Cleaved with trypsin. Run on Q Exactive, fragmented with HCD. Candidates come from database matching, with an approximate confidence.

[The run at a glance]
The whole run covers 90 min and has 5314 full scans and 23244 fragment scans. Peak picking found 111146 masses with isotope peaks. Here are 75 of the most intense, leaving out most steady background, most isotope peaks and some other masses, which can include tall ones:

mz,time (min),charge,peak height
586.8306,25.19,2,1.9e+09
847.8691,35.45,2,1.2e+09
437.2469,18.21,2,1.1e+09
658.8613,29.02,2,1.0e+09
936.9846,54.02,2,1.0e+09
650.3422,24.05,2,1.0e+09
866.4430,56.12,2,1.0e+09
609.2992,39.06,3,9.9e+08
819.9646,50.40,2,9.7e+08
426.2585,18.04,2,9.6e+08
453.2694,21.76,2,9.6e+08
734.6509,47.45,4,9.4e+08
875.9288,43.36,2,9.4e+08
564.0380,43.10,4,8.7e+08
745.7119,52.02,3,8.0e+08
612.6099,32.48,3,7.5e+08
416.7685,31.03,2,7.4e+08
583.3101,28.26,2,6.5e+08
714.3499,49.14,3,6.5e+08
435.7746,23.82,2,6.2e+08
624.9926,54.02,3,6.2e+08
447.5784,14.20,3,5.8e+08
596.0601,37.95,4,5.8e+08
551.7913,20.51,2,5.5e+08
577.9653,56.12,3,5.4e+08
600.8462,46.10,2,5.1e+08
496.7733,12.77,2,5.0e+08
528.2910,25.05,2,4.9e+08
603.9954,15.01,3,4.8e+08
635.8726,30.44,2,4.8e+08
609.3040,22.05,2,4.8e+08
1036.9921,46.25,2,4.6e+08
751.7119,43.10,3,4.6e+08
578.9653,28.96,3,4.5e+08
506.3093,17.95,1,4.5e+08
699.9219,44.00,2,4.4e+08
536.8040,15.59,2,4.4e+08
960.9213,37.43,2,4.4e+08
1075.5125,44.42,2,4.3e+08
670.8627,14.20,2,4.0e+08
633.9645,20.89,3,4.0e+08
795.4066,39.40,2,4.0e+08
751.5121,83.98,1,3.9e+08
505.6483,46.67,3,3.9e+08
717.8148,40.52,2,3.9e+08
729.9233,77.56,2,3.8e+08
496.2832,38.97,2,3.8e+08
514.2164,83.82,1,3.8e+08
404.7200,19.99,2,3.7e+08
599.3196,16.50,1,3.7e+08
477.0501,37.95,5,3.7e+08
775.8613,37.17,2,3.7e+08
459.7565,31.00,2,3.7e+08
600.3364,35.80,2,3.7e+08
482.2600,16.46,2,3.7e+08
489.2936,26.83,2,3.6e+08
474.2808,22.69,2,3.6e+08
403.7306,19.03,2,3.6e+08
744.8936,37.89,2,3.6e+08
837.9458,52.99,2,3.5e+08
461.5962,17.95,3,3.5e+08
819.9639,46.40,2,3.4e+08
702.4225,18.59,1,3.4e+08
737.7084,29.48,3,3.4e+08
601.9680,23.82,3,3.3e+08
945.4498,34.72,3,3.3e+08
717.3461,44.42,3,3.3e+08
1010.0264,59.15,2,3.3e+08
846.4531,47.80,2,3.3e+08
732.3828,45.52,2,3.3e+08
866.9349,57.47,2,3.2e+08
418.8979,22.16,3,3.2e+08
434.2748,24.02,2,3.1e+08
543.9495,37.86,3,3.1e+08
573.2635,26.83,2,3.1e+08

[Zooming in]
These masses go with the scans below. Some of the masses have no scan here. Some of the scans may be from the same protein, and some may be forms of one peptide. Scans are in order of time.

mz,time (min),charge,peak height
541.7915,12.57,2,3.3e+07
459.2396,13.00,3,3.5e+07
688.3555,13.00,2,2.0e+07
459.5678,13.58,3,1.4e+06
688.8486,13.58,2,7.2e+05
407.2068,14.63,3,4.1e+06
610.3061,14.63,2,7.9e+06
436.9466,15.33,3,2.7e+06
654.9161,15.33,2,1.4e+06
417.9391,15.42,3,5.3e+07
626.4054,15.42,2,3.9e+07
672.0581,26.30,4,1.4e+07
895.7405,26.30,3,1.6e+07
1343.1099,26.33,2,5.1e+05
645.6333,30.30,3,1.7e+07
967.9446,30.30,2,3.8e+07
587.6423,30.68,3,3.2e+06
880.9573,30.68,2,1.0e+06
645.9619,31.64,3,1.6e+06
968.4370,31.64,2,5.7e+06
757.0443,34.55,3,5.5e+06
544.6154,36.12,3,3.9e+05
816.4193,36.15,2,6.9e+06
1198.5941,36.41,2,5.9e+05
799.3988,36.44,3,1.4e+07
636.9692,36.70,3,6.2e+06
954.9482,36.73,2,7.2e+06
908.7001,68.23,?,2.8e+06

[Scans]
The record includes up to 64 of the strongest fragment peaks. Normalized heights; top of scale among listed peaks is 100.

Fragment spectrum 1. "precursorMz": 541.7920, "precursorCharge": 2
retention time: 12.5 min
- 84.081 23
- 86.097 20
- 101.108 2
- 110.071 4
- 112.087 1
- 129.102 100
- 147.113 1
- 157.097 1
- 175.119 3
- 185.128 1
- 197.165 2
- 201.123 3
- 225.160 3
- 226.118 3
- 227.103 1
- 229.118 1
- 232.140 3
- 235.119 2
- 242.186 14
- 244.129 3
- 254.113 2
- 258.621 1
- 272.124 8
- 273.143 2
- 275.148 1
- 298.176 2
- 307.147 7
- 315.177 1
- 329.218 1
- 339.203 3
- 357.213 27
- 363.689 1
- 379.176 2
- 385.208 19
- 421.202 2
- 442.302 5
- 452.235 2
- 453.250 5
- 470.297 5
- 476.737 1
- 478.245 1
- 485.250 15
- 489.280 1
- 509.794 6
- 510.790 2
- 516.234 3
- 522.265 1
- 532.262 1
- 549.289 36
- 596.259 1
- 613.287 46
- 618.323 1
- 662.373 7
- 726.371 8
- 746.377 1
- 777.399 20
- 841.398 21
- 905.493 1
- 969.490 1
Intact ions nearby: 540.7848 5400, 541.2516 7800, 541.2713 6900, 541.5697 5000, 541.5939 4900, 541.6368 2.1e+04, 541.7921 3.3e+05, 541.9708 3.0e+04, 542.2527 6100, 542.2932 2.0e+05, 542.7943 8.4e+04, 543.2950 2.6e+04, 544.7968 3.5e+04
Shortlist:
#1 IKDIPHM(ox)GR | almost certain, 99%
From: Elongation factor 1-alpha (tuf, O27132, Methanothermobacter thermautotrophicus)
Ions assigned: immonium K-NH3 (84.081), immonium L/I (86.097), immonium K (101.108), immonium H (110.071), immonium R-NH3 (112.087), y(1) (175.119), DI-CO internal (201.123), b(2)-NH3 (225.160), DI internal (229.118), y(2) (232.140), PH internal (235.119), b(2) (242.186), KD internal (244.129), y(4) 2+ (258.621), y(5)-CH4SO 2+ (275.148), y(5) 2+ (307.147), y(3)-CH4SO (315.177), a(3) (329.218), b(3)-H2O (339.203), b(3) (357.213), y(6) 2+ (363.689), y(3) (379.176), y(7) 2+ (421.202), a(4) (442.302), y(4)-CH4SO (452.235), y(8)-CH4SO 2+ (453.250), b(4) (470.297), y(8)-NH3 2+ (476.737), y(8) 2+ (485.250), precursor-CH4SO 2+ (509.794), y(4) (516.234), y(5)-CH4SO (549.289), y(5)-NH3 (596.259), y(5) (613.287), y(6)-CH4SO (662.373), y(6) (726.371), y(7)-CH4SO (777.399), y(7) (841.398), y(8)-CH4SO (905.493), y(8) (969.490)

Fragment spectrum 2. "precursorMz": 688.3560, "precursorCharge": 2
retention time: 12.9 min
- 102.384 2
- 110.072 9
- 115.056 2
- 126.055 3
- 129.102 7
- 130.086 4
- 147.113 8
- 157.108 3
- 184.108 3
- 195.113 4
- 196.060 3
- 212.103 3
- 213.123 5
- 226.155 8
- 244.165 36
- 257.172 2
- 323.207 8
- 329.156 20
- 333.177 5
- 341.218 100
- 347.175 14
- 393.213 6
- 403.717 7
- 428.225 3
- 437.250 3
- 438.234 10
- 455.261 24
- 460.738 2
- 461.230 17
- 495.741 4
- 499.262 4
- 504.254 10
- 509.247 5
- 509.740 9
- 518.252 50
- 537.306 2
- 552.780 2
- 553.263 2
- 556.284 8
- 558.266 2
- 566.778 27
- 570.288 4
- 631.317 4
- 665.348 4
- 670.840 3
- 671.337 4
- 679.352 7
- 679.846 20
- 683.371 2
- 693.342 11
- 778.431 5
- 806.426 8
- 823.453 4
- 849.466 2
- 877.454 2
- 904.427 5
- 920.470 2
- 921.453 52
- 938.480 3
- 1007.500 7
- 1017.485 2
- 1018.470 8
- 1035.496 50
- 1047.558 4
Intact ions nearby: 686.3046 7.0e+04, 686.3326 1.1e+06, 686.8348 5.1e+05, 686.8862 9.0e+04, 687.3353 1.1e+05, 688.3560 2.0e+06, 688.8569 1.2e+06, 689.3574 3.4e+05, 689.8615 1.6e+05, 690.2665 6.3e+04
Shortlist:
#1 RGDVAGHLDNPPK | almost certain, 99%
From: Elongation factor 1-alpha (tuf, O27132, Methanothermobacter thermautotrophicus)
Ions assigned: immonium H (110.072), y(1)-H2O (129.102), y(1)-NH3 (130.086), y(1) (147.113), NP-CO internal (184.108), PP internal (195.113), NP internal (212.103), y(2)-H2O (226.155), y(2) (244.165), y(3)-H2O (323.207), b(3) (329.156), y(3) (341.218), b(7) 2+ (347.175), b(8) 2+ (403.717), b(4) (428.225), y(4)-H2O (437.250), y(4)-NH3 (438.234), y(4) (455.261), b(9) 2+ (461.230), b(5) (499.262), b(10)-H2O 2+ (509.247), b(10)-NH3 2+ (509.740), b(10) 2+ (518.252), y(5)-NH3 (553.263), b(6) (556.284), b(11)-NH3 2+ (558.266), b(11) 2+ (566.778), y(5) (570.288), a(7) (665.348), precursor-H2O 2+ (679.352), precursor-NH3 2+ (679.846), y(6) (683.371), b(7) (693.342), a(8) (778.431), b(8) (806.426), y(8) (877.454), b(9)-NH3 (904.427), b(9) (921.453), a(10) (1007.500), b(10)-H2O (1017.485), b(10)-NH3 (1018.470), b(10) (1035.496), y(10) (1047.558)

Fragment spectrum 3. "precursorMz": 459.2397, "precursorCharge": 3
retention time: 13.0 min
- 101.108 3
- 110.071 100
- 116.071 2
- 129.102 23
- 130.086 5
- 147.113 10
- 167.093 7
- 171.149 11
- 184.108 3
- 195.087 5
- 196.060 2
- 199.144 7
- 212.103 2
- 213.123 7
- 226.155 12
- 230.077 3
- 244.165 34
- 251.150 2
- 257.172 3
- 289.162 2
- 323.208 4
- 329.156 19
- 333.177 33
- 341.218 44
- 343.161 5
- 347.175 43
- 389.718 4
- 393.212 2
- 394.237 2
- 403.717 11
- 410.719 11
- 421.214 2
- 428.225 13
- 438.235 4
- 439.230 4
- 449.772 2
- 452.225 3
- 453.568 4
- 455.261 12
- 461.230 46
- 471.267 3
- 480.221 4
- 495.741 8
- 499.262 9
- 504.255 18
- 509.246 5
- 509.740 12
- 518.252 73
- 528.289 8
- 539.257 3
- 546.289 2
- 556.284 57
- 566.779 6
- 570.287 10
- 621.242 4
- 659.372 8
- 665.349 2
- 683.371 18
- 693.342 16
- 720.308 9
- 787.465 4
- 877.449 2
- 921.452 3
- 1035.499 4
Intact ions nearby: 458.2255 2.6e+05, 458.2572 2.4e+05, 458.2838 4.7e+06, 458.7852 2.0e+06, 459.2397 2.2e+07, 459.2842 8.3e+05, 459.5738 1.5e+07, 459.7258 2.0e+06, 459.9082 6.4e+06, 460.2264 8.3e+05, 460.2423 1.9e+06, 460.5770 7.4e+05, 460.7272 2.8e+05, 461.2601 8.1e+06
The same neutral mass as scan 2, at another charge and at about the same time. The peaks in common include that scan's b(11) 2+, y(1), y(2), y(3), y(4), y(5), y(6) and y(8).
Shortlist:
#1 RGDVAGHLDNPPK | almost certain, 99%
From: Elongation factor 1-alpha (tuf, O27132, Methanothermobacter thermautotrophicus)
Ions assigned: immonium K (101.108), immonium H (110.071), y(1)-H2O (129.102), y(1)-NH3 (130.086), y(1) (147.113), GH-CO internal (167.093), NP-CO internal (184.108), GH internal (195.087), NP internal (212.103), y(2)-H2O (226.155), DN internal (230.077), y(2) (244.165), HL internal (251.150), y(3)-H2O (323.208), b(3) (329.156), y(3) (341.218), LDN internal (343.161), b(7) 2+ (347.175), b(8) 2+ (403.717), y(7) 2+ (410.719), b(4) (428.225), y(4)-NH3 (438.235), y(8) 2+ (439.230), b(9)-H2O 2+ (452.225), precursor-NH3 3+ (453.568), y(4) (455.261), b(9) 2+ (461.230), a(5) (471.267), HLDN internal (480.221), b(5) (499.262), b(10)-H2O 2+ (509.246), b(10)-NH3 2+ (509.740), b(10) 2+ (518.252), a(6) (528.289), b(6)-NH3 (539.257), b(6) (556.284), b(11) 2+ (566.779), y(5) (570.287), a(7) (665.349), y(6) (683.371), b(7) (693.342), y(8) (877.449), b(9) (921.452), b(10) (1035.499)

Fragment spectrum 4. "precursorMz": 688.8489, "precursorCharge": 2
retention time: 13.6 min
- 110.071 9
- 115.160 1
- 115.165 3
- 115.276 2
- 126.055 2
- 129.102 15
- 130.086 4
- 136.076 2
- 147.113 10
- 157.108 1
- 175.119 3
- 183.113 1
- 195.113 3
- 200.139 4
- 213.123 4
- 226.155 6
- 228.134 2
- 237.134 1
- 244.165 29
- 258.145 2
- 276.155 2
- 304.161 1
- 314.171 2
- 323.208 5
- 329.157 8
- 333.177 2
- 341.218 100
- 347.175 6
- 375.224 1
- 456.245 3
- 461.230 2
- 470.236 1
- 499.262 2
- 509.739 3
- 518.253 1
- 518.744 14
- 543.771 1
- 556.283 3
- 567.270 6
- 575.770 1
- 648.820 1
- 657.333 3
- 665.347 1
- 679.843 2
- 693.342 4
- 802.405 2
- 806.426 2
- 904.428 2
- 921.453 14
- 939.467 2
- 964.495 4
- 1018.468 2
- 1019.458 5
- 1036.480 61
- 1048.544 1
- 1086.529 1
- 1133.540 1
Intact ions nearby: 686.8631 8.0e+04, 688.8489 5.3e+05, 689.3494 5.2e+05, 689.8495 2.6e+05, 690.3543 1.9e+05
Relative to scan 2, this peptide measures about 0.99 Da heavier. Recurring here: scan 2's b(7), b(7) 2+, b(8), b(9), b(9) 2+, y(1), y(2) and y(3). Shifted by that mass, divided by the ion's charge: scan 2's b(10) to 1036.480, b(10) 2+ to 518.744, b(11) 2+ to 567.270, y(4) to 456.245, y(10) to 1048.544.
Shortlist:
#1 RGDVAGHLDN(deam)PPK | almost certain, 99%
From: Elongation factor 1-alpha (tuf, O27132, Methanothermobacter thermautotrophicus)
Ions assigned: immonium H (110.071), y(1)-H2O (129.102), y(1)-NH3 (130.086), y(1) (147.113), PP internal (195.113), y(2)-H2O (226.155), VAG internal (228.134), y(2) (244.165), y(3)-H2O (323.208), b(3) (329.157), y(3) (341.218), b(7) 2+ (347.175), y(4) (456.245), b(9) 2+ (461.230), b(5) (499.262), b(10)-H2O 2+ (509.739), b(10) 2+ (518.744), b(6) (556.283), b(11) 2+ (567.270), a(7) (665.347), precursor-H2O 2+ (679.843), b(7) (693.342), b(8) (806.426), b(9)-NH3 (904.428), b(9) (921.453), b(10)-H2O (1018.468), b(10)-NH3 (1019.458), b(10) (1036.480), y(10) (1048.544), b(11) (1133.540)

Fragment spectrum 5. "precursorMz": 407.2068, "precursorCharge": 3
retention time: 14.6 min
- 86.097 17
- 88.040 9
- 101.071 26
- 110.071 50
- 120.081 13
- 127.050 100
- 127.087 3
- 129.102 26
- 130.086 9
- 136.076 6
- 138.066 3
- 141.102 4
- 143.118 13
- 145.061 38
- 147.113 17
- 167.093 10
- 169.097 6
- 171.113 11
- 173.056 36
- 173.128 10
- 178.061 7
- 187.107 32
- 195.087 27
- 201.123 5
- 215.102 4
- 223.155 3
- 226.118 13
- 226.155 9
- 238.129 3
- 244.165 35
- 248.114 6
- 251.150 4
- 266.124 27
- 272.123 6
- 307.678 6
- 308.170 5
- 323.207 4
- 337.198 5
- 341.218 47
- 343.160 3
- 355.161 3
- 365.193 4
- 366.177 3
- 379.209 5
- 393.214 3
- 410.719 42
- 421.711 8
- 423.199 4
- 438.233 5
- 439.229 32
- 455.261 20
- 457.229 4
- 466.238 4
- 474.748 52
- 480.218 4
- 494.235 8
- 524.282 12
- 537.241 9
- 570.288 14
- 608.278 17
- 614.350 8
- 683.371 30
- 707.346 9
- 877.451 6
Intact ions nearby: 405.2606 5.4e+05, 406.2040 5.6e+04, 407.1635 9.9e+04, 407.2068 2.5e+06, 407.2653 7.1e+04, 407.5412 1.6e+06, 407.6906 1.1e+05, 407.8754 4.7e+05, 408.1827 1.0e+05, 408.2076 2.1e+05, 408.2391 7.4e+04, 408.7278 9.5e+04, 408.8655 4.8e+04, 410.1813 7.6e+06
Relative to scan 3, this peptide measures about 156.10 Da lighter. The peaks in common include scan 3's y(2), y(3), y(4), y(5), y(6), y(7) 2+, y(8) and y(8) 2+. Moved by the same mass: that scan's b(3) to 173.056 (b(2) here), b(4) to 272.123 (b(3) here), b(5) to 343.160 (b(4) here), b(7) to 537.241 (b(6) here).
Shortlist:
#1 GDVAGHLDNPPK | almost certain, 99%
From: Elongation factor 1-alpha (tuf, O27132, Methanothermobacter thermautotrophicus)
Ions assigned: immonium L/I (86.097), immonium D (88.040), immonium H (110.071), y(1)-H2O (129.102), y(1)-NH3 (130.086), a(2) (145.061), y(1) (147.113), GH-CO internal (167.093), y(3) 2+ (171.113), b(2) (173.056), DV-CO internal (187.107), GH internal (195.087), DV internal (215.102), HL-CO internal (223.155), y(2)-H2O (226.155), y(2) (244.165), HL internal (251.150), AGH internal (266.124), b(3) (272.123), GHL internal (308.170), y(3)-H2O (323.207), y(3) (341.218), b(4) (343.160), VAGH internal (365.193), HLD internal (366.177), AGHL internal (379.209), y(7) 2+ (410.719), GHLD internal (423.199), y(4)-NH3 (438.233), y(8) 2+ (439.229), y(4) (455.261), y(9)-NH3 2+ (466.238), y(9) 2+ (474.748), b(10)-NH3 2+ (480.218), y(10) 2+ (524.282), b(6) (537.241), y(5) (570.288), y(6) (683.371), y(8) (877.451)

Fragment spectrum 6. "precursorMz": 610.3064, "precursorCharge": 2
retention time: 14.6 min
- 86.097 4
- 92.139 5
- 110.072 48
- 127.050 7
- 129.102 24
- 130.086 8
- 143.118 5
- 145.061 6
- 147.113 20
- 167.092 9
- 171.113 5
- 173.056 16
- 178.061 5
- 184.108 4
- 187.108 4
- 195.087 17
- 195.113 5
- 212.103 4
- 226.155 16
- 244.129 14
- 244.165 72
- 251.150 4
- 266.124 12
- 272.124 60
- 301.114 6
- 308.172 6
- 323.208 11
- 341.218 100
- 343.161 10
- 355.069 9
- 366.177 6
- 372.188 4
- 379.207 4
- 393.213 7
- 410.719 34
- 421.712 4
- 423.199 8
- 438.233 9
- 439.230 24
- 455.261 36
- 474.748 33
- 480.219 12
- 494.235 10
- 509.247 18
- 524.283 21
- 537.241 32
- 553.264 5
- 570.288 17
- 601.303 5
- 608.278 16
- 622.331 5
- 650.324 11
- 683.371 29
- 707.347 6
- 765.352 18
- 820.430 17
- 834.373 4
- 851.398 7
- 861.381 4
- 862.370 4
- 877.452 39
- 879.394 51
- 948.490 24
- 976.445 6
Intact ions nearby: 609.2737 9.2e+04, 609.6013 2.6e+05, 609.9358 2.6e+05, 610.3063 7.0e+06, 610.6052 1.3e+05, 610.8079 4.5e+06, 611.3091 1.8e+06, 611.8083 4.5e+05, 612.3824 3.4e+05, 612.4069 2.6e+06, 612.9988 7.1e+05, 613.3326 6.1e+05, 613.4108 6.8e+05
The same neutral mass as scan 5, at another charge and at about the same time. The peaks in common include that scan's y(4), y(5), y(6), y(7) 2+, y(8), y(8) 2+, y(9) 2+ and y(10) 2+.
Shortlist:
#1 GDVAGHLDNPPK | almost certain, 99%
From: Elongation factor 1-alpha (tuf, O27132, Methanothermobacter thermautotrophicus)
Ions assigned: immonium L/I (86.097), immonium H (110.072), y(1)-H2O (129.102), y(1)-NH3 (130.086), VA-CO internal (143.118), a(2) (145.061), y(1) (147.113), GH-CO internal (167.092), VA internal (171.113), b(2) (173.056), NP-CO internal (184.108), GH internal (195.087), PP internal (195.113), NP internal (212.103), y(2)-H2O (226.155), a(3) (244.129), y(2) (244.165), HL internal (251.150), AGH internal (266.124), b(3) (272.124), GHL internal (308.172), y(3)-H2O (323.208), y(3) (341.218), b(4) (343.161), HLD internal (366.177), AGHL internal (379.207), y(7) 2+ (410.719), GHLD internal (423.199), y(4)-NH3 (438.233), y(8) 2+ (439.230), y(4) (455.261), y(9) 2+ (474.748), b(10)-NH3 2+ (480.219), a(6) (509.247), y(10) 2+ (524.283), b(6) (537.241), y(5)-NH3 (553.264), y(5) (570.288), precursor-H2O 2+ (601.303), a(7) (622.331), b(7) (650.324), y(6) (683.371), b(8) (765.352), y(7) (820.430), a(9) (851.398), b(9)-H2O (861.381), b(9)-NH3 (862.370), y(8) (877.452), b(9) (879.394), y(9) (948.490), b(10) (976.445)

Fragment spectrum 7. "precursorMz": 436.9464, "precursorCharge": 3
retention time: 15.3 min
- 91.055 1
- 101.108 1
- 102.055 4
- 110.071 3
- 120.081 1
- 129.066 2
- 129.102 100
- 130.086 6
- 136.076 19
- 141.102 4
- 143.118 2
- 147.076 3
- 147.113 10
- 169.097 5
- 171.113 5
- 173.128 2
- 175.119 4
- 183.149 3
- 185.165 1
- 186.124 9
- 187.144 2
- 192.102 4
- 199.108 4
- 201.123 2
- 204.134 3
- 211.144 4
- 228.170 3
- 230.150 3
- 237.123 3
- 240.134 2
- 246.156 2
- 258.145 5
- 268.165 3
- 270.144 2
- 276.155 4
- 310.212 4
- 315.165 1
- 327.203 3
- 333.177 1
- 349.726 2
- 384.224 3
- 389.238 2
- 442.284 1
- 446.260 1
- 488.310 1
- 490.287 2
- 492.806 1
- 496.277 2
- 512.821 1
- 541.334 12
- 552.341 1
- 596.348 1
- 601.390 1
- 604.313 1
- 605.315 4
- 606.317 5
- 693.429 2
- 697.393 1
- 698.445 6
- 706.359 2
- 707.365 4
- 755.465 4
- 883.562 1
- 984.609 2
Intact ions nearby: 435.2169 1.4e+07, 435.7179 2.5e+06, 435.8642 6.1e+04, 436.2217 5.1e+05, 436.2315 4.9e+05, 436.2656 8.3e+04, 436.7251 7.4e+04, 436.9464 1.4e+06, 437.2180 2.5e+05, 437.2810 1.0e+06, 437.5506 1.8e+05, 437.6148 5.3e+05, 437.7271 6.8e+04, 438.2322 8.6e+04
Shortlist:
#1 VKPTK(cam)PLVIEK | highly likely, 90%
From: Elongation factor 1-alpha (tuf, O27132, Methanothermobacter thermautotrophicus)
Ions assigned: immonium K (101.108), immonium E (102.055), y(1)-H2O (129.102), y(1)-NH3 (130.086), y(1) (147.113), b(2)-NH3 (211.144), b(2) (228.170), y(2)-H2O (258.145), y(2) (276.155), PLV internal (310.212), KPT internal (327.203), y(6) 2+ (349.726), PTK(cam) internal (384.224), y(3) (389.238), y(7) 2+ (442.284), y(4) (488.310), y(8) 2+ (492.806), y(9) 2+ (541.334), PLVIE internal (552.341), y(5) (601.390), PTK(cam)PLV internal (693.429), y(6) (698.445), y(7) (883.562), y(8) (984.609)

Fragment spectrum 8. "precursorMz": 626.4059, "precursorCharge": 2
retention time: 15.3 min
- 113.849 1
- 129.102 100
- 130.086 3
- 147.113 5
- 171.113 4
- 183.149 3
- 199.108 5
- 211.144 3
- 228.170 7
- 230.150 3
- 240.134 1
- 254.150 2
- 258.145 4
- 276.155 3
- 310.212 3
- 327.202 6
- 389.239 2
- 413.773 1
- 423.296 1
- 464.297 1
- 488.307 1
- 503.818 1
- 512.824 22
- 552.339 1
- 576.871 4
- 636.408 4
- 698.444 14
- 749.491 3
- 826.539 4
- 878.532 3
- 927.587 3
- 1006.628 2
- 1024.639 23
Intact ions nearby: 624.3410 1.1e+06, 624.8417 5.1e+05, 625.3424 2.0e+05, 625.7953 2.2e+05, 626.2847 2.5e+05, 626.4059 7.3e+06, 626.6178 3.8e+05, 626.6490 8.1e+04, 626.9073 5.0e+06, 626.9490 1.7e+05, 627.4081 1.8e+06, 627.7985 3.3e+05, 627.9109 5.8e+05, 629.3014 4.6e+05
Relative to scan 7, the neutral mass is about 57.02 Da lighter. Recurring here: that scan's b(2), y(1), y(2), y(3), y(4) and y(6). Moved by the same mass, divided by the ion's charge: that scan's y(7) to 826.539, y(7) 2+ to 413.773, y(8) to 927.587, y(8) 2+ to 464.297, y(9) 2+ to 512.824.
Shortlist:
#1 VKPTKPLVIEK | almost certain, 99%
From: Elongation factor 1-alpha (tuf, O27132, Methanothermobacter thermautotrophicus)
Ions assigned: y(1)-H2O (129.102), y(1)-NH3 (130.086), y(1) (147.113), PT-CO internal (171.113), PT internal (199.108), b(2)-NH3 (211.144), b(2) (228.170), TK internal (230.150), y(2)-H2O (258.145), y(2) (276.155), PLV internal (310.212), KPT internal (327.202), y(3) (389.239), y(7) 2+ (413.773), PLVI internal (423.296), y(8) 2+ (464.297), y(4) (488.307), y(9)-H2O 2+ (503.818), y(9) 2+ (512.824), PLVIE internal (552.339), y(10) 2+ (576.871), PTKPLV internal (636.408), y(6) (698.444), y(7) (826.539), y(8) (927.587), y(9)-H2O (1006.628), y(9) (1024.639)

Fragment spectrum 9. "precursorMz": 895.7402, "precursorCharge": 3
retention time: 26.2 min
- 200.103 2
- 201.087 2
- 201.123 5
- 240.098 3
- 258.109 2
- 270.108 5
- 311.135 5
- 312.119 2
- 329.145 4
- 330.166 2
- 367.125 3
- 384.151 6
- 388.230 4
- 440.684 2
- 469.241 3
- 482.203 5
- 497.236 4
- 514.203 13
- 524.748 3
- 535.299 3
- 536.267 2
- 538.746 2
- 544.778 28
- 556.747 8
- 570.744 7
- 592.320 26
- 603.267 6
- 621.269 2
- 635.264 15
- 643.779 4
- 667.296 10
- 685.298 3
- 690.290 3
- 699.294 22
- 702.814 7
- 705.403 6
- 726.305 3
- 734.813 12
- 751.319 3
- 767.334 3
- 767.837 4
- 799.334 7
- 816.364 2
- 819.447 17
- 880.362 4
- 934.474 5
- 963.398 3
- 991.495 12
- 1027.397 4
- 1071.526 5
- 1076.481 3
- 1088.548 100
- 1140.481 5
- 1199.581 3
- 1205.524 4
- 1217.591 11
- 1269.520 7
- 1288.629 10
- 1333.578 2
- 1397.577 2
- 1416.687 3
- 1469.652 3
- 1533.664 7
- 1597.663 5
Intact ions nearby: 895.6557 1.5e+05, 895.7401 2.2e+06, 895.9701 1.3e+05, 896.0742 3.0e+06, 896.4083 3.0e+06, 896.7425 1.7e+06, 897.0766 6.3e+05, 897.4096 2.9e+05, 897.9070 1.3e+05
Shortlist:
#1 SIEM(ox)HHEM(ox)IEQAEPGDNIGFNVR | almost certain, 99%
From: Elongation factor 1-alpha (tuf, O27132, Methanothermobacter thermautotrophicus)
Ions assigned: QA internal (200.103), AE internal (201.087), b(2) (201.123), EQ-H2O internal (240.098), EQ internal (258.109), PGD internal (270.108), EQA-H2O internal (311.135), EQA internal (329.145), b(3) (330.166), PGDN internal (384.151), y(3) (388.230), b(7) 2+ (440.684), PGDNI internal (497.236), b(8) 2+ (514.203), y(4) (535.299), y(10)-NH3 2+ (536.267), y(10) 2+ (544.778), b(9) 2+ (570.744), y(5) (592.320), b(10) 2+ (635.264), b(11)-H2O 2+ (690.290), b(11) 2+ (699.294), y(6) (705.403), b(12)-NH3 2+ (726.305), b(12) 2+ (734.813), b(6) (751.319), b(13) 2+ (799.334), b(7)-CH4SO (816.364), y(7) (819.447), b(7) (880.362), y(8) (934.474), b(8)-CH4SO (963.398), y(9) (991.495), b(8) (1027.397), y(10)-NH3 (1071.526), b(9)-CH4SO (1076.481), y(10) (1088.548), b(9) (1140.481), y(11)-H2O (1199.581), b(10)-CH4SO (1205.524), y(11) (1217.591), b(10) (1269.520), y(12) (1288.629), b(11)-CH4SO (1333.578), b(11) (1397.577), y(13) (1416.687), b(13)-CH4SO (1533.664), b(13) (1597.663)

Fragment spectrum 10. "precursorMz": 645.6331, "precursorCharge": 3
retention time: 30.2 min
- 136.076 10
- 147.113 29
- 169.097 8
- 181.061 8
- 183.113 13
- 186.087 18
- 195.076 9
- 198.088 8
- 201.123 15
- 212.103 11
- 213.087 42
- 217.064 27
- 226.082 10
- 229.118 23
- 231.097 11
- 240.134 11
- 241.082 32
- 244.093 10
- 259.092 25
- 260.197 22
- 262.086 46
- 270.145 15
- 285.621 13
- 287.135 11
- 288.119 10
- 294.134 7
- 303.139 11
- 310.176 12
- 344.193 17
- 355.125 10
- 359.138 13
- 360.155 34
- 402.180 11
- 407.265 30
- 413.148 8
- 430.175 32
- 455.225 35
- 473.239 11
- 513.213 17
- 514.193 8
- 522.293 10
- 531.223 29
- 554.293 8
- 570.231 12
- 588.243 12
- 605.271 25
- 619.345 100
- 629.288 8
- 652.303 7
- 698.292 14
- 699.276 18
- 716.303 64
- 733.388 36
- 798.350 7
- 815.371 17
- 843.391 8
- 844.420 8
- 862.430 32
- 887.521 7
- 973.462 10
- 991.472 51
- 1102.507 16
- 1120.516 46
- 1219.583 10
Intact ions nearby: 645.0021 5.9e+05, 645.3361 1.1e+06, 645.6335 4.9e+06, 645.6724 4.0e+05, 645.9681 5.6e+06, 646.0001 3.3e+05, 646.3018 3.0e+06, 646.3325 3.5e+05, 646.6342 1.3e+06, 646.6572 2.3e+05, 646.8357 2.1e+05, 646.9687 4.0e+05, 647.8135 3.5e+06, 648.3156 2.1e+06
Shortlist:
#1 M(ox)NPATGQVEEENPDFLK | almost certain, 99%
From: Elongation factor 1-alpha (tuf, O27132, Methanothermobacter thermautotrophicus)
Ions assigned: y(1) (147.113), PA internal (169.097), GQ internal (186.087), b(2)-CH4SO (198.088), VE-CO internal (201.123), NP internal (212.103), PD internal (213.087), EN-H2O internal (226.082), VE internal (229.118), EE-CO internal (231.097), EE-H2O internal (241.082), EN internal (244.093), EE internal (259.092), y(2) (260.197), b(2) (262.086), PAT internal (270.145), TGQ internal (287.135), y(5) 2+ (310.176), b(3) (359.138), PDF internal (360.155), a(4) (402.180), y(3) (407.265), b(4)-NH3 (413.148), b(4) (430.175), PATGQ internal (455.225), PDFL internal (473.239), b(5)-H2O (513.213), b(5)-NH3 (514.193), y(4) (522.293), b(5) (531.223), PATGQV internal (554.293), b(6)-H2O (570.231), b(6) (588.243), y(5) (619.345), b(7)-CH4SO (652.303), b(7)-H2O (698.292), b(7)-NH3 (699.276), b(7) (716.303), y(6) (733.388), b(8)-NH3 (798.350), b(8) (815.371), y(7)-H2O (844.420), y(7) (862.430), y(8)-H2O (973.462), y(8) (991.472), y(9)-H2O (1102.507), y(9) (1120.516), y(10) (1219.583)

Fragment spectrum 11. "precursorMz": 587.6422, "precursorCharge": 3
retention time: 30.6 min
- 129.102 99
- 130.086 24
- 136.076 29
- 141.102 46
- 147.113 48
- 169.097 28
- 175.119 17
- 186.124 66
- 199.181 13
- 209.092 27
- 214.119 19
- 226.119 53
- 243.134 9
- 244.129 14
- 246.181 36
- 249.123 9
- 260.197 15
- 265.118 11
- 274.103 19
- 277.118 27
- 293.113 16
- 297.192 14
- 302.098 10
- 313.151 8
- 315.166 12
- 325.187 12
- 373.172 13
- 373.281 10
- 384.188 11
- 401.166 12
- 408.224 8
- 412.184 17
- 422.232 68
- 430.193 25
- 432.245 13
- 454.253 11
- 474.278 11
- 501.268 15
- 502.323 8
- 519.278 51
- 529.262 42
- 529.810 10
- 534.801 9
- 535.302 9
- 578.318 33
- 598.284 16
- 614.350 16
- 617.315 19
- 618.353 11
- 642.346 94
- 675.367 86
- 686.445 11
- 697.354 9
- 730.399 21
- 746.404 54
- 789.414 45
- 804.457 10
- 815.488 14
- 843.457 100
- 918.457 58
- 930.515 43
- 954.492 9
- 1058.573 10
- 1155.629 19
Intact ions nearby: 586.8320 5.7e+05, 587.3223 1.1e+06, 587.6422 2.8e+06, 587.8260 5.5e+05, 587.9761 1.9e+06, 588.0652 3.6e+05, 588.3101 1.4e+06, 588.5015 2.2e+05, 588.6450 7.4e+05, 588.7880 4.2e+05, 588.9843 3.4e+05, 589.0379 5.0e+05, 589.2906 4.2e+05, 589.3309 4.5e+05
Shortlist:
#1 KGEN(deam)VIFEPAGVSGEVK | almost certain, 98%
From: Elongation factor 1-alpha (tuf, O27132, Methanothermobacter thermautotrophicus)
Ions assigned: y(1)-H2O (129.102), y(1)-NH3 (130.086), y(1) (147.113), b(2)-NH3 (169.097), b(2) (186.124), PAG internal (226.119), GVS internal (244.129), y(2) (246.181), FE-CO internal (249.123), SGE internal (274.103), FE internal (277.118), GEN(deam) internal (302.098), b(3) (315.166), PAGV internal (325.187), VSGE internal (373.172), GEN(deam)V internal (401.166), b(4)-H2O (412.184), y(9) 2+ (422.232), b(4) (430.193), y(4) (432.245), y(5)-H2O (501.268), y(5) (519.278), b(5) (529.262), a(6) (614.350), b(6) (642.346), y(7) (675.367), y(8) (746.404), b(7) (789.414), y(9) (843.457), b(8) (918.457), y(10)-H2O (954.492)

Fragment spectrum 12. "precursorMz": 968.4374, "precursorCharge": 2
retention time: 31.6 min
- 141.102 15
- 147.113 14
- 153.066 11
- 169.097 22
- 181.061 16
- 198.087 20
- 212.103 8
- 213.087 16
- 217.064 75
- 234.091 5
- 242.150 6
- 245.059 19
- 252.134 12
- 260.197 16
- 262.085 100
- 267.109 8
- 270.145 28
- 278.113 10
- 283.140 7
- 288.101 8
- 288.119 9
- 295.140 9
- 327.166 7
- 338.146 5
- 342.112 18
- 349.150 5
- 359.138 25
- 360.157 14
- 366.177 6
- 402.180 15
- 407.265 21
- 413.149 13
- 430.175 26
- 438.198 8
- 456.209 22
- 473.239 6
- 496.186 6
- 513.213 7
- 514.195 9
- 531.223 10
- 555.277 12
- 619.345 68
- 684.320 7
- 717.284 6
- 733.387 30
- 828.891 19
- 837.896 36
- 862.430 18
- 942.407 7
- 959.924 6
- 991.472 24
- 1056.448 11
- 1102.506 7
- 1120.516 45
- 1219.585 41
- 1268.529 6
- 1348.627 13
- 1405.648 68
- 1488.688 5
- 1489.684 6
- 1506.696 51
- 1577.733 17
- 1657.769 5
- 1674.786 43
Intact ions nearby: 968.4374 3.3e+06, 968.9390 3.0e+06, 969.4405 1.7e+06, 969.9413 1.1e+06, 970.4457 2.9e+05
Compared with scan 10, this peptide measures about 0.98 Da heavier. The peaks in common include that scan's y(2), y(3), y(5), y(6), y(7), y(8), y(9) and y(10). Moved by the same mass: scan 10's b(7) to 717.284.
Shortlist:
#1 M(ox)NPATGQ(deam)VEEENPDFLK | almost certain, 98%
From: Elongation factor 1-alpha (tuf, O27132, Methanothermobacter thermautotrophicus)
Ions assigned: PA-CO internal (141.102), y(1) (147.113), PA internal (169.097), b(2)-CH4SO (198.087), NP internal (212.103), PD internal (213.087), a(2) (234.091), b(2)-NH3 (245.059), PAT-H2O internal (252.134), y(2) (260.197), b(2) (262.085), PAT internal (270.145), NPA internal (283.140), TGQ(deam) internal (288.119), b(3)-CH4SO (295.140), PATG internal (327.166), b(3)-NH3 (342.112), b(3) (359.138), PDF internal (360.157), b(4)-CH4SO (366.177), a(4) (402.180), y(3) (407.265), b(4)-NH3 (413.149), b(4) (430.175), PATGQ(deam) internal (456.209), PDFL internal (473.239), b(5)-H2O (513.213), b(5)-NH3 (514.195), b(5) (531.223), PATGQ(deam)V internal (555.277), y(5) (619.345), b(7) (717.284), y(6) (733.387), y(15)-H2O 2+ (828.891), y(15) 2+ (837.896), y(7) (862.430), precursor-NH3 2+ (959.924), y(8) (991.472), y(9)-H2O (1102.506), y(9) (1120.516), y(10) (1219.585), y(11) (1348.627), y(12) (1405.648), y(13)-H2O (1488.688), y(13)-H2O M+1 (1489.684), y(13) (1506.696), y(14) (1577.733), y(15)-NH3 (1657.769), y(15) (1674.786)

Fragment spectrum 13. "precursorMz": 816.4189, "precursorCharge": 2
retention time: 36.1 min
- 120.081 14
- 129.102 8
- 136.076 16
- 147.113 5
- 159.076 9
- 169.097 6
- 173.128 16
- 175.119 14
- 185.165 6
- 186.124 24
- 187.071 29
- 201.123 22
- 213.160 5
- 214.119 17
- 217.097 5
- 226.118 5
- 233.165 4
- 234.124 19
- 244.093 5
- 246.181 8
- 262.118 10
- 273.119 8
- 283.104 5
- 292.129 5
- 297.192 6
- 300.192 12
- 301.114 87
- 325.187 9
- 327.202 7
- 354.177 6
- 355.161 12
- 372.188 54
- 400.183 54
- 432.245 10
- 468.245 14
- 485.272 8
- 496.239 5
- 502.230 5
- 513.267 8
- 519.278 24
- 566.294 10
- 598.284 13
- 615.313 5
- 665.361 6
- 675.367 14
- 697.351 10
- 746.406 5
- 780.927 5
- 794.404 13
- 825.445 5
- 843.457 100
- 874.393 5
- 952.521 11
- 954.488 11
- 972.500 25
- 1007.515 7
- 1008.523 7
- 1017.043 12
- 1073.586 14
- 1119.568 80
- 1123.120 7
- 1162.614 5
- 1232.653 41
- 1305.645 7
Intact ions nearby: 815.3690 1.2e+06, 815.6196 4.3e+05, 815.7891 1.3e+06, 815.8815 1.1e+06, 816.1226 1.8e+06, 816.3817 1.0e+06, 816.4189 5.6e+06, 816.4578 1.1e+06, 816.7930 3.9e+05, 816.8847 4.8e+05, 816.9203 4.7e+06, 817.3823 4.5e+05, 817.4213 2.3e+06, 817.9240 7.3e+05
Against scan 11, the neutral mass is about 129.08 Da lighter. The peaks in common include scan 11's y(1), y(2), y(4), y(5), y(7), y(8) and y(9). Shifted by that mass: scan 11's b(4) to 301.114 (b(3) here), b(5) to 400.183 (b(4) here), b(6) to 513.267 (b(5) here).
Shortlist:
#1 GENVIFEPAGVSGEVK | almost certain, 99%
From: Elongation factor 1-alpha (tuf, O27132, Methanothermobacter thermautotrophicus)
Ions assigned: immonium F (120.081), y(1)-H2O (129.102), y(1) (147.113), a(2) (159.076), PA internal (169.097), VI-CO internal (185.165), NV-CO internal (186.124), b(2) (187.071), VI internal (213.160), NV internal (214.119), PAG internal (226.118), EN internal (244.093), y(2) (246.181), a(3) (273.119), b(3)-H2O (283.104), b(3) (301.114), PAGV internal (325.187), NVI internal (327.202), EPAG internal (355.161), a(4) (372.188), b(4) (400.183), y(4) (432.245), a(5) (485.272), b(5)-NH3 (496.239), b(5) (513.267), y(5) (519.278), y(7) (675.367), y(8) (746.406), y(9)-H2O (825.445), y(9) (843.457), y(10)-H2O (954.488), y(10) (972.500), y(11) (1119.568), y(12) (1232.653)

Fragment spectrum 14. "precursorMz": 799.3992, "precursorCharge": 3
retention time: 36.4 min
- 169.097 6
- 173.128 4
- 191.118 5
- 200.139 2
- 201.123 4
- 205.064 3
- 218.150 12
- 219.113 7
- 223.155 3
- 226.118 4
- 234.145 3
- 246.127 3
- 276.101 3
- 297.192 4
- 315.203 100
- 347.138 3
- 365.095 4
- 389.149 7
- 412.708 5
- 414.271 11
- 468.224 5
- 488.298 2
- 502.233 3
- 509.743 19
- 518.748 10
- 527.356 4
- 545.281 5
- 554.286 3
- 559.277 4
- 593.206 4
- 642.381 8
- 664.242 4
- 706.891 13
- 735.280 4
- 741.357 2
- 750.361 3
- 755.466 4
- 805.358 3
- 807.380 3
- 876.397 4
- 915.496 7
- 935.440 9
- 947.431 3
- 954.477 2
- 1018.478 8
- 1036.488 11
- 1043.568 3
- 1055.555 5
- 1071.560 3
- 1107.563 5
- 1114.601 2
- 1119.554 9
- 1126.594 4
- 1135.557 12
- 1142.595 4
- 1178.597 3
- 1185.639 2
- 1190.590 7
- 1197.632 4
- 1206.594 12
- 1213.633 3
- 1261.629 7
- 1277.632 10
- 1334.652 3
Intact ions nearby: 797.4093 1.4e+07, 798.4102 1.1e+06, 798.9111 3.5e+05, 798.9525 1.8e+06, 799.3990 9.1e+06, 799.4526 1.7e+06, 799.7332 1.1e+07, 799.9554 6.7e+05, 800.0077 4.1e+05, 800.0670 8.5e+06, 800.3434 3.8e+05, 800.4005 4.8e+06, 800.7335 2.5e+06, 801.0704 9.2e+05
Shortlist:
#1 FAIRDM(ox)GQTVAAGM(ox)C(cam)IDLVPAK | almost certain, 99%
From: Elongation factor 1-alpha (tuf, O27132, Methanothermobacter thermautotrophicus)
Ions assigned: PA internal (169.097), a(2) (191.118), y(2)-H2O (200.139), y(2)-NH3 (201.123), M(ox)G internal (205.064), y(2) (218.150), b(2) (219.113), AGM(ox) internal (276.101), y(3)-H2O (297.192), y(3) (315.203), AAGM(ox) internal (347.138), GM(ox)C(cam) internal (365.095), C(cam)ID internal (389.149), y(4) (414.271), b(8) 2+ (468.224), b(4) (488.298), C(cam)IDL internal (502.233), b(9)-H2O 2+ (509.743), b(9) 2+ (518.748), y(5) (527.356), b(10)-H2O 2+ (559.277), y(6) (642.381), b(6) (750.361), y(7) (755.466), b(7) (807.380), y(8) (915.496), b(8) (935.440), b(9)-H2O (1018.478), b(9) (1036.488), y(10)-CH4SO (1055.555), b(10)-CH4SO (1071.560), a(10) (1107.563), y(10) (1119.554), y(11)-CH4SO (1126.594), b(10) (1135.557), b(11)-CH4SO (1142.595), a(11) (1178.597), y(11) (1190.590), y(12)-CH4SO (1197.632), b(11) (1206.594), b(12)-CH4SO (1213.633), y(12) (1261.629), b(12) (1277.632), b(13) (1334.652)

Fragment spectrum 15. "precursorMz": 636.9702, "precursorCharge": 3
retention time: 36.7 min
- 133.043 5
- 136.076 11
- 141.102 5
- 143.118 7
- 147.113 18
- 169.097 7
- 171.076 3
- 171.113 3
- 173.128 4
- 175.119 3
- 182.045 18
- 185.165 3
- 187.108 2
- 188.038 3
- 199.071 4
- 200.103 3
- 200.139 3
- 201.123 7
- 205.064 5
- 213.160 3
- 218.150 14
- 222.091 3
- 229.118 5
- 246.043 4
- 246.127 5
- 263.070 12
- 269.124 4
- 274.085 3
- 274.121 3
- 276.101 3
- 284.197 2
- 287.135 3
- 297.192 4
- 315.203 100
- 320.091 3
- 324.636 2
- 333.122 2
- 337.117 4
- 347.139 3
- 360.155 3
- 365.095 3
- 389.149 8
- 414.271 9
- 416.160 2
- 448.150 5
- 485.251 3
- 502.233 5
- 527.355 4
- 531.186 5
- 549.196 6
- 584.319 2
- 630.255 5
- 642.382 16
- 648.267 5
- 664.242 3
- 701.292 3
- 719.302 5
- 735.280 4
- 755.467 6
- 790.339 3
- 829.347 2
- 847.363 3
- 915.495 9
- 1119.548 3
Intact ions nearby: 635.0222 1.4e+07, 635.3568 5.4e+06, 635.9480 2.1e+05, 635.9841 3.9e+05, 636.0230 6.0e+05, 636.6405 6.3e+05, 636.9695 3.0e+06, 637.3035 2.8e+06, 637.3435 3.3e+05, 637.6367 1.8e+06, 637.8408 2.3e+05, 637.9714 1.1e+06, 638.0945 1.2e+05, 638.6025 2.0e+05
Against scan 14, the neutral mass is about 487.29 Da lighter. The peaks in common include scan 14's y(2), y(3), y(4), y(5), y(6), y(7), y(8) and y(10). Shifted by that mass: that scan's b(6) to 263.070 (b(2) here), b(7) to 320.091 (b(3) here), b(8) to 448.150 (b(4) here), b(9) to 549.196 (b(5) here), b(10) to 648.267 (b(6) here).
Shortlist:
#1 DM(ox)GQTVAAGM(ox)C(cam)IDLVPAK | almost certain, 99%
From: Elongation factor 1-alpha (tuf, O27132, Methanothermobacter thermautotrophicus)
Ions assigned: immonium C(cam) (133.043), PA-CO internal (141.102), VA-CO internal (143.118), y(1) (147.113), PA internal (169.097), VA internal (171.113), LV-CO internal (185.165), b(2)-CH4SO (199.071), AAG internal (200.103), y(2)-H2O (200.139), y(2)-NH3 (201.123), M(ox)G internal (205.064), LV internal (213.160), y(2) (218.150), ID internal (229.118), C(cam)I-CO internal (246.127), b(2) (263.070), GQT-H2O internal (269.124), C(cam)I internal (274.121), AGM(ox) internal (276.101), GQT internal (287.135), y(3)-H2O (297.192), y(3) (315.203), b(3) (320.091), M(ox)GQ internal (333.122), AAGM(ox) internal (347.139), GM(ox)C(cam) internal (365.095), C(cam)ID internal (389.149), y(4) (414.271), b(4) (448.150), C(cam)IDL internal (502.233), y(5) (527.355), b(5)-H2O (531.186), b(5) (549.196), b(6)-H2O (630.255), y(6) (642.382), b(6) (648.267), b(7)-H2O (701.292), b(7) (719.302), y(7) (755.467), b(8) (790.339), b(9)-H2O (829.347), b(9) (847.363), y(8) (915.495), y(10) (1119.548)

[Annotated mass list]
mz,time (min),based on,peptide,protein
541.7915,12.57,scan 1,IKDIPHM(ox)GR,tuf
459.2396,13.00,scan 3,RGDVAGHLDNPPK,tuf
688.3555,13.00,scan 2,RGDVAGHLDNPPK,tuf
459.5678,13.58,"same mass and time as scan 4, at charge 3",RGDVAGHLDN(deam)PPK,tuf
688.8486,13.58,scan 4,RGDVAGHLDN(deam)PPK,tuf
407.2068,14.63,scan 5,GDVAGHLDNPPK,tuf
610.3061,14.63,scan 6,GDVAGHLDNPPK,tuf
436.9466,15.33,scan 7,VKPTK(cam)PLVIEK,tuf
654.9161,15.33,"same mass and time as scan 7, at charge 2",VKPTK(cam)PLVIEK,tuf
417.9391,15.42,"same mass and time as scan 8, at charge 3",VKPTKPLVIEK,tuf
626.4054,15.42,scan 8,VKPTKPLVIEK,tuf
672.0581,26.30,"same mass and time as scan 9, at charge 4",SIEM(ox)HHEM(ox)IEQAEPGDNIGFNVR,tuf
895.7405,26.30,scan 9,SIEM(ox)HHEM(ox)IEQAEPGDNIGFNVR,tuf
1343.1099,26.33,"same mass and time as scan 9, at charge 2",SIEM(ox)HHEM(ox)IEQAEPGDNIGFNVR,tuf
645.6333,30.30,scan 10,M(ox)NPATGQVEEENPDFLK,tuf
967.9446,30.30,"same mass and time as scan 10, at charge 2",M(ox)NPATGQVEEENPDFLK,tuf
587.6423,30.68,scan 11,KGEN(deam)VIFEPAGVSGEVK,tuf
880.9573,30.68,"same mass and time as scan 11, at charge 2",KGEN(deam)VIFEPAGVSGEVK,tuf
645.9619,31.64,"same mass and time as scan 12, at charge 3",M(ox)NPATGQ(deam)VEEENPDFLK,tuf
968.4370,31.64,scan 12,M(ox)NPATGQ(deam)VEEENPDFLK,tuf
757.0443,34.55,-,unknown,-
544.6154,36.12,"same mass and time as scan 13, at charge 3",GENVIFEPAGVSGEVK,tuf
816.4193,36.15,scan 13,GENVIFEPAGVSGEVK,tuf
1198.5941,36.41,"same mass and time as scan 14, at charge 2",FAIRDM(ox)GQTVAAGM(ox)C(cam)IDLVPAK,tuf
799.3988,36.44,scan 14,FAIRDM(ox)GQTVAAGM(ox)C(cam)IDLVPAK,tuf
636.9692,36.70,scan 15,DM(ox)GQTVAAGM(ox)C(cam)IDLVPAK,tuf
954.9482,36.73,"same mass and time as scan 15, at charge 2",DM(ox)GQTVAAGM(ox)C(cam)IDLVPAK,tuf
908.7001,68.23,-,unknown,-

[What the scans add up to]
- Scans 1, 2, 3, 4, 5, 6, 7, 8, 9, 10, 11, 12, 13, 14 and 15: 10 peptides of Elongation factor 1-alpha (tuf, O27132, Methanothermobacter thermautotrophicus). These scans cover residues 243-282, 291-303, 347-363 and 372-413 of its 413 residues.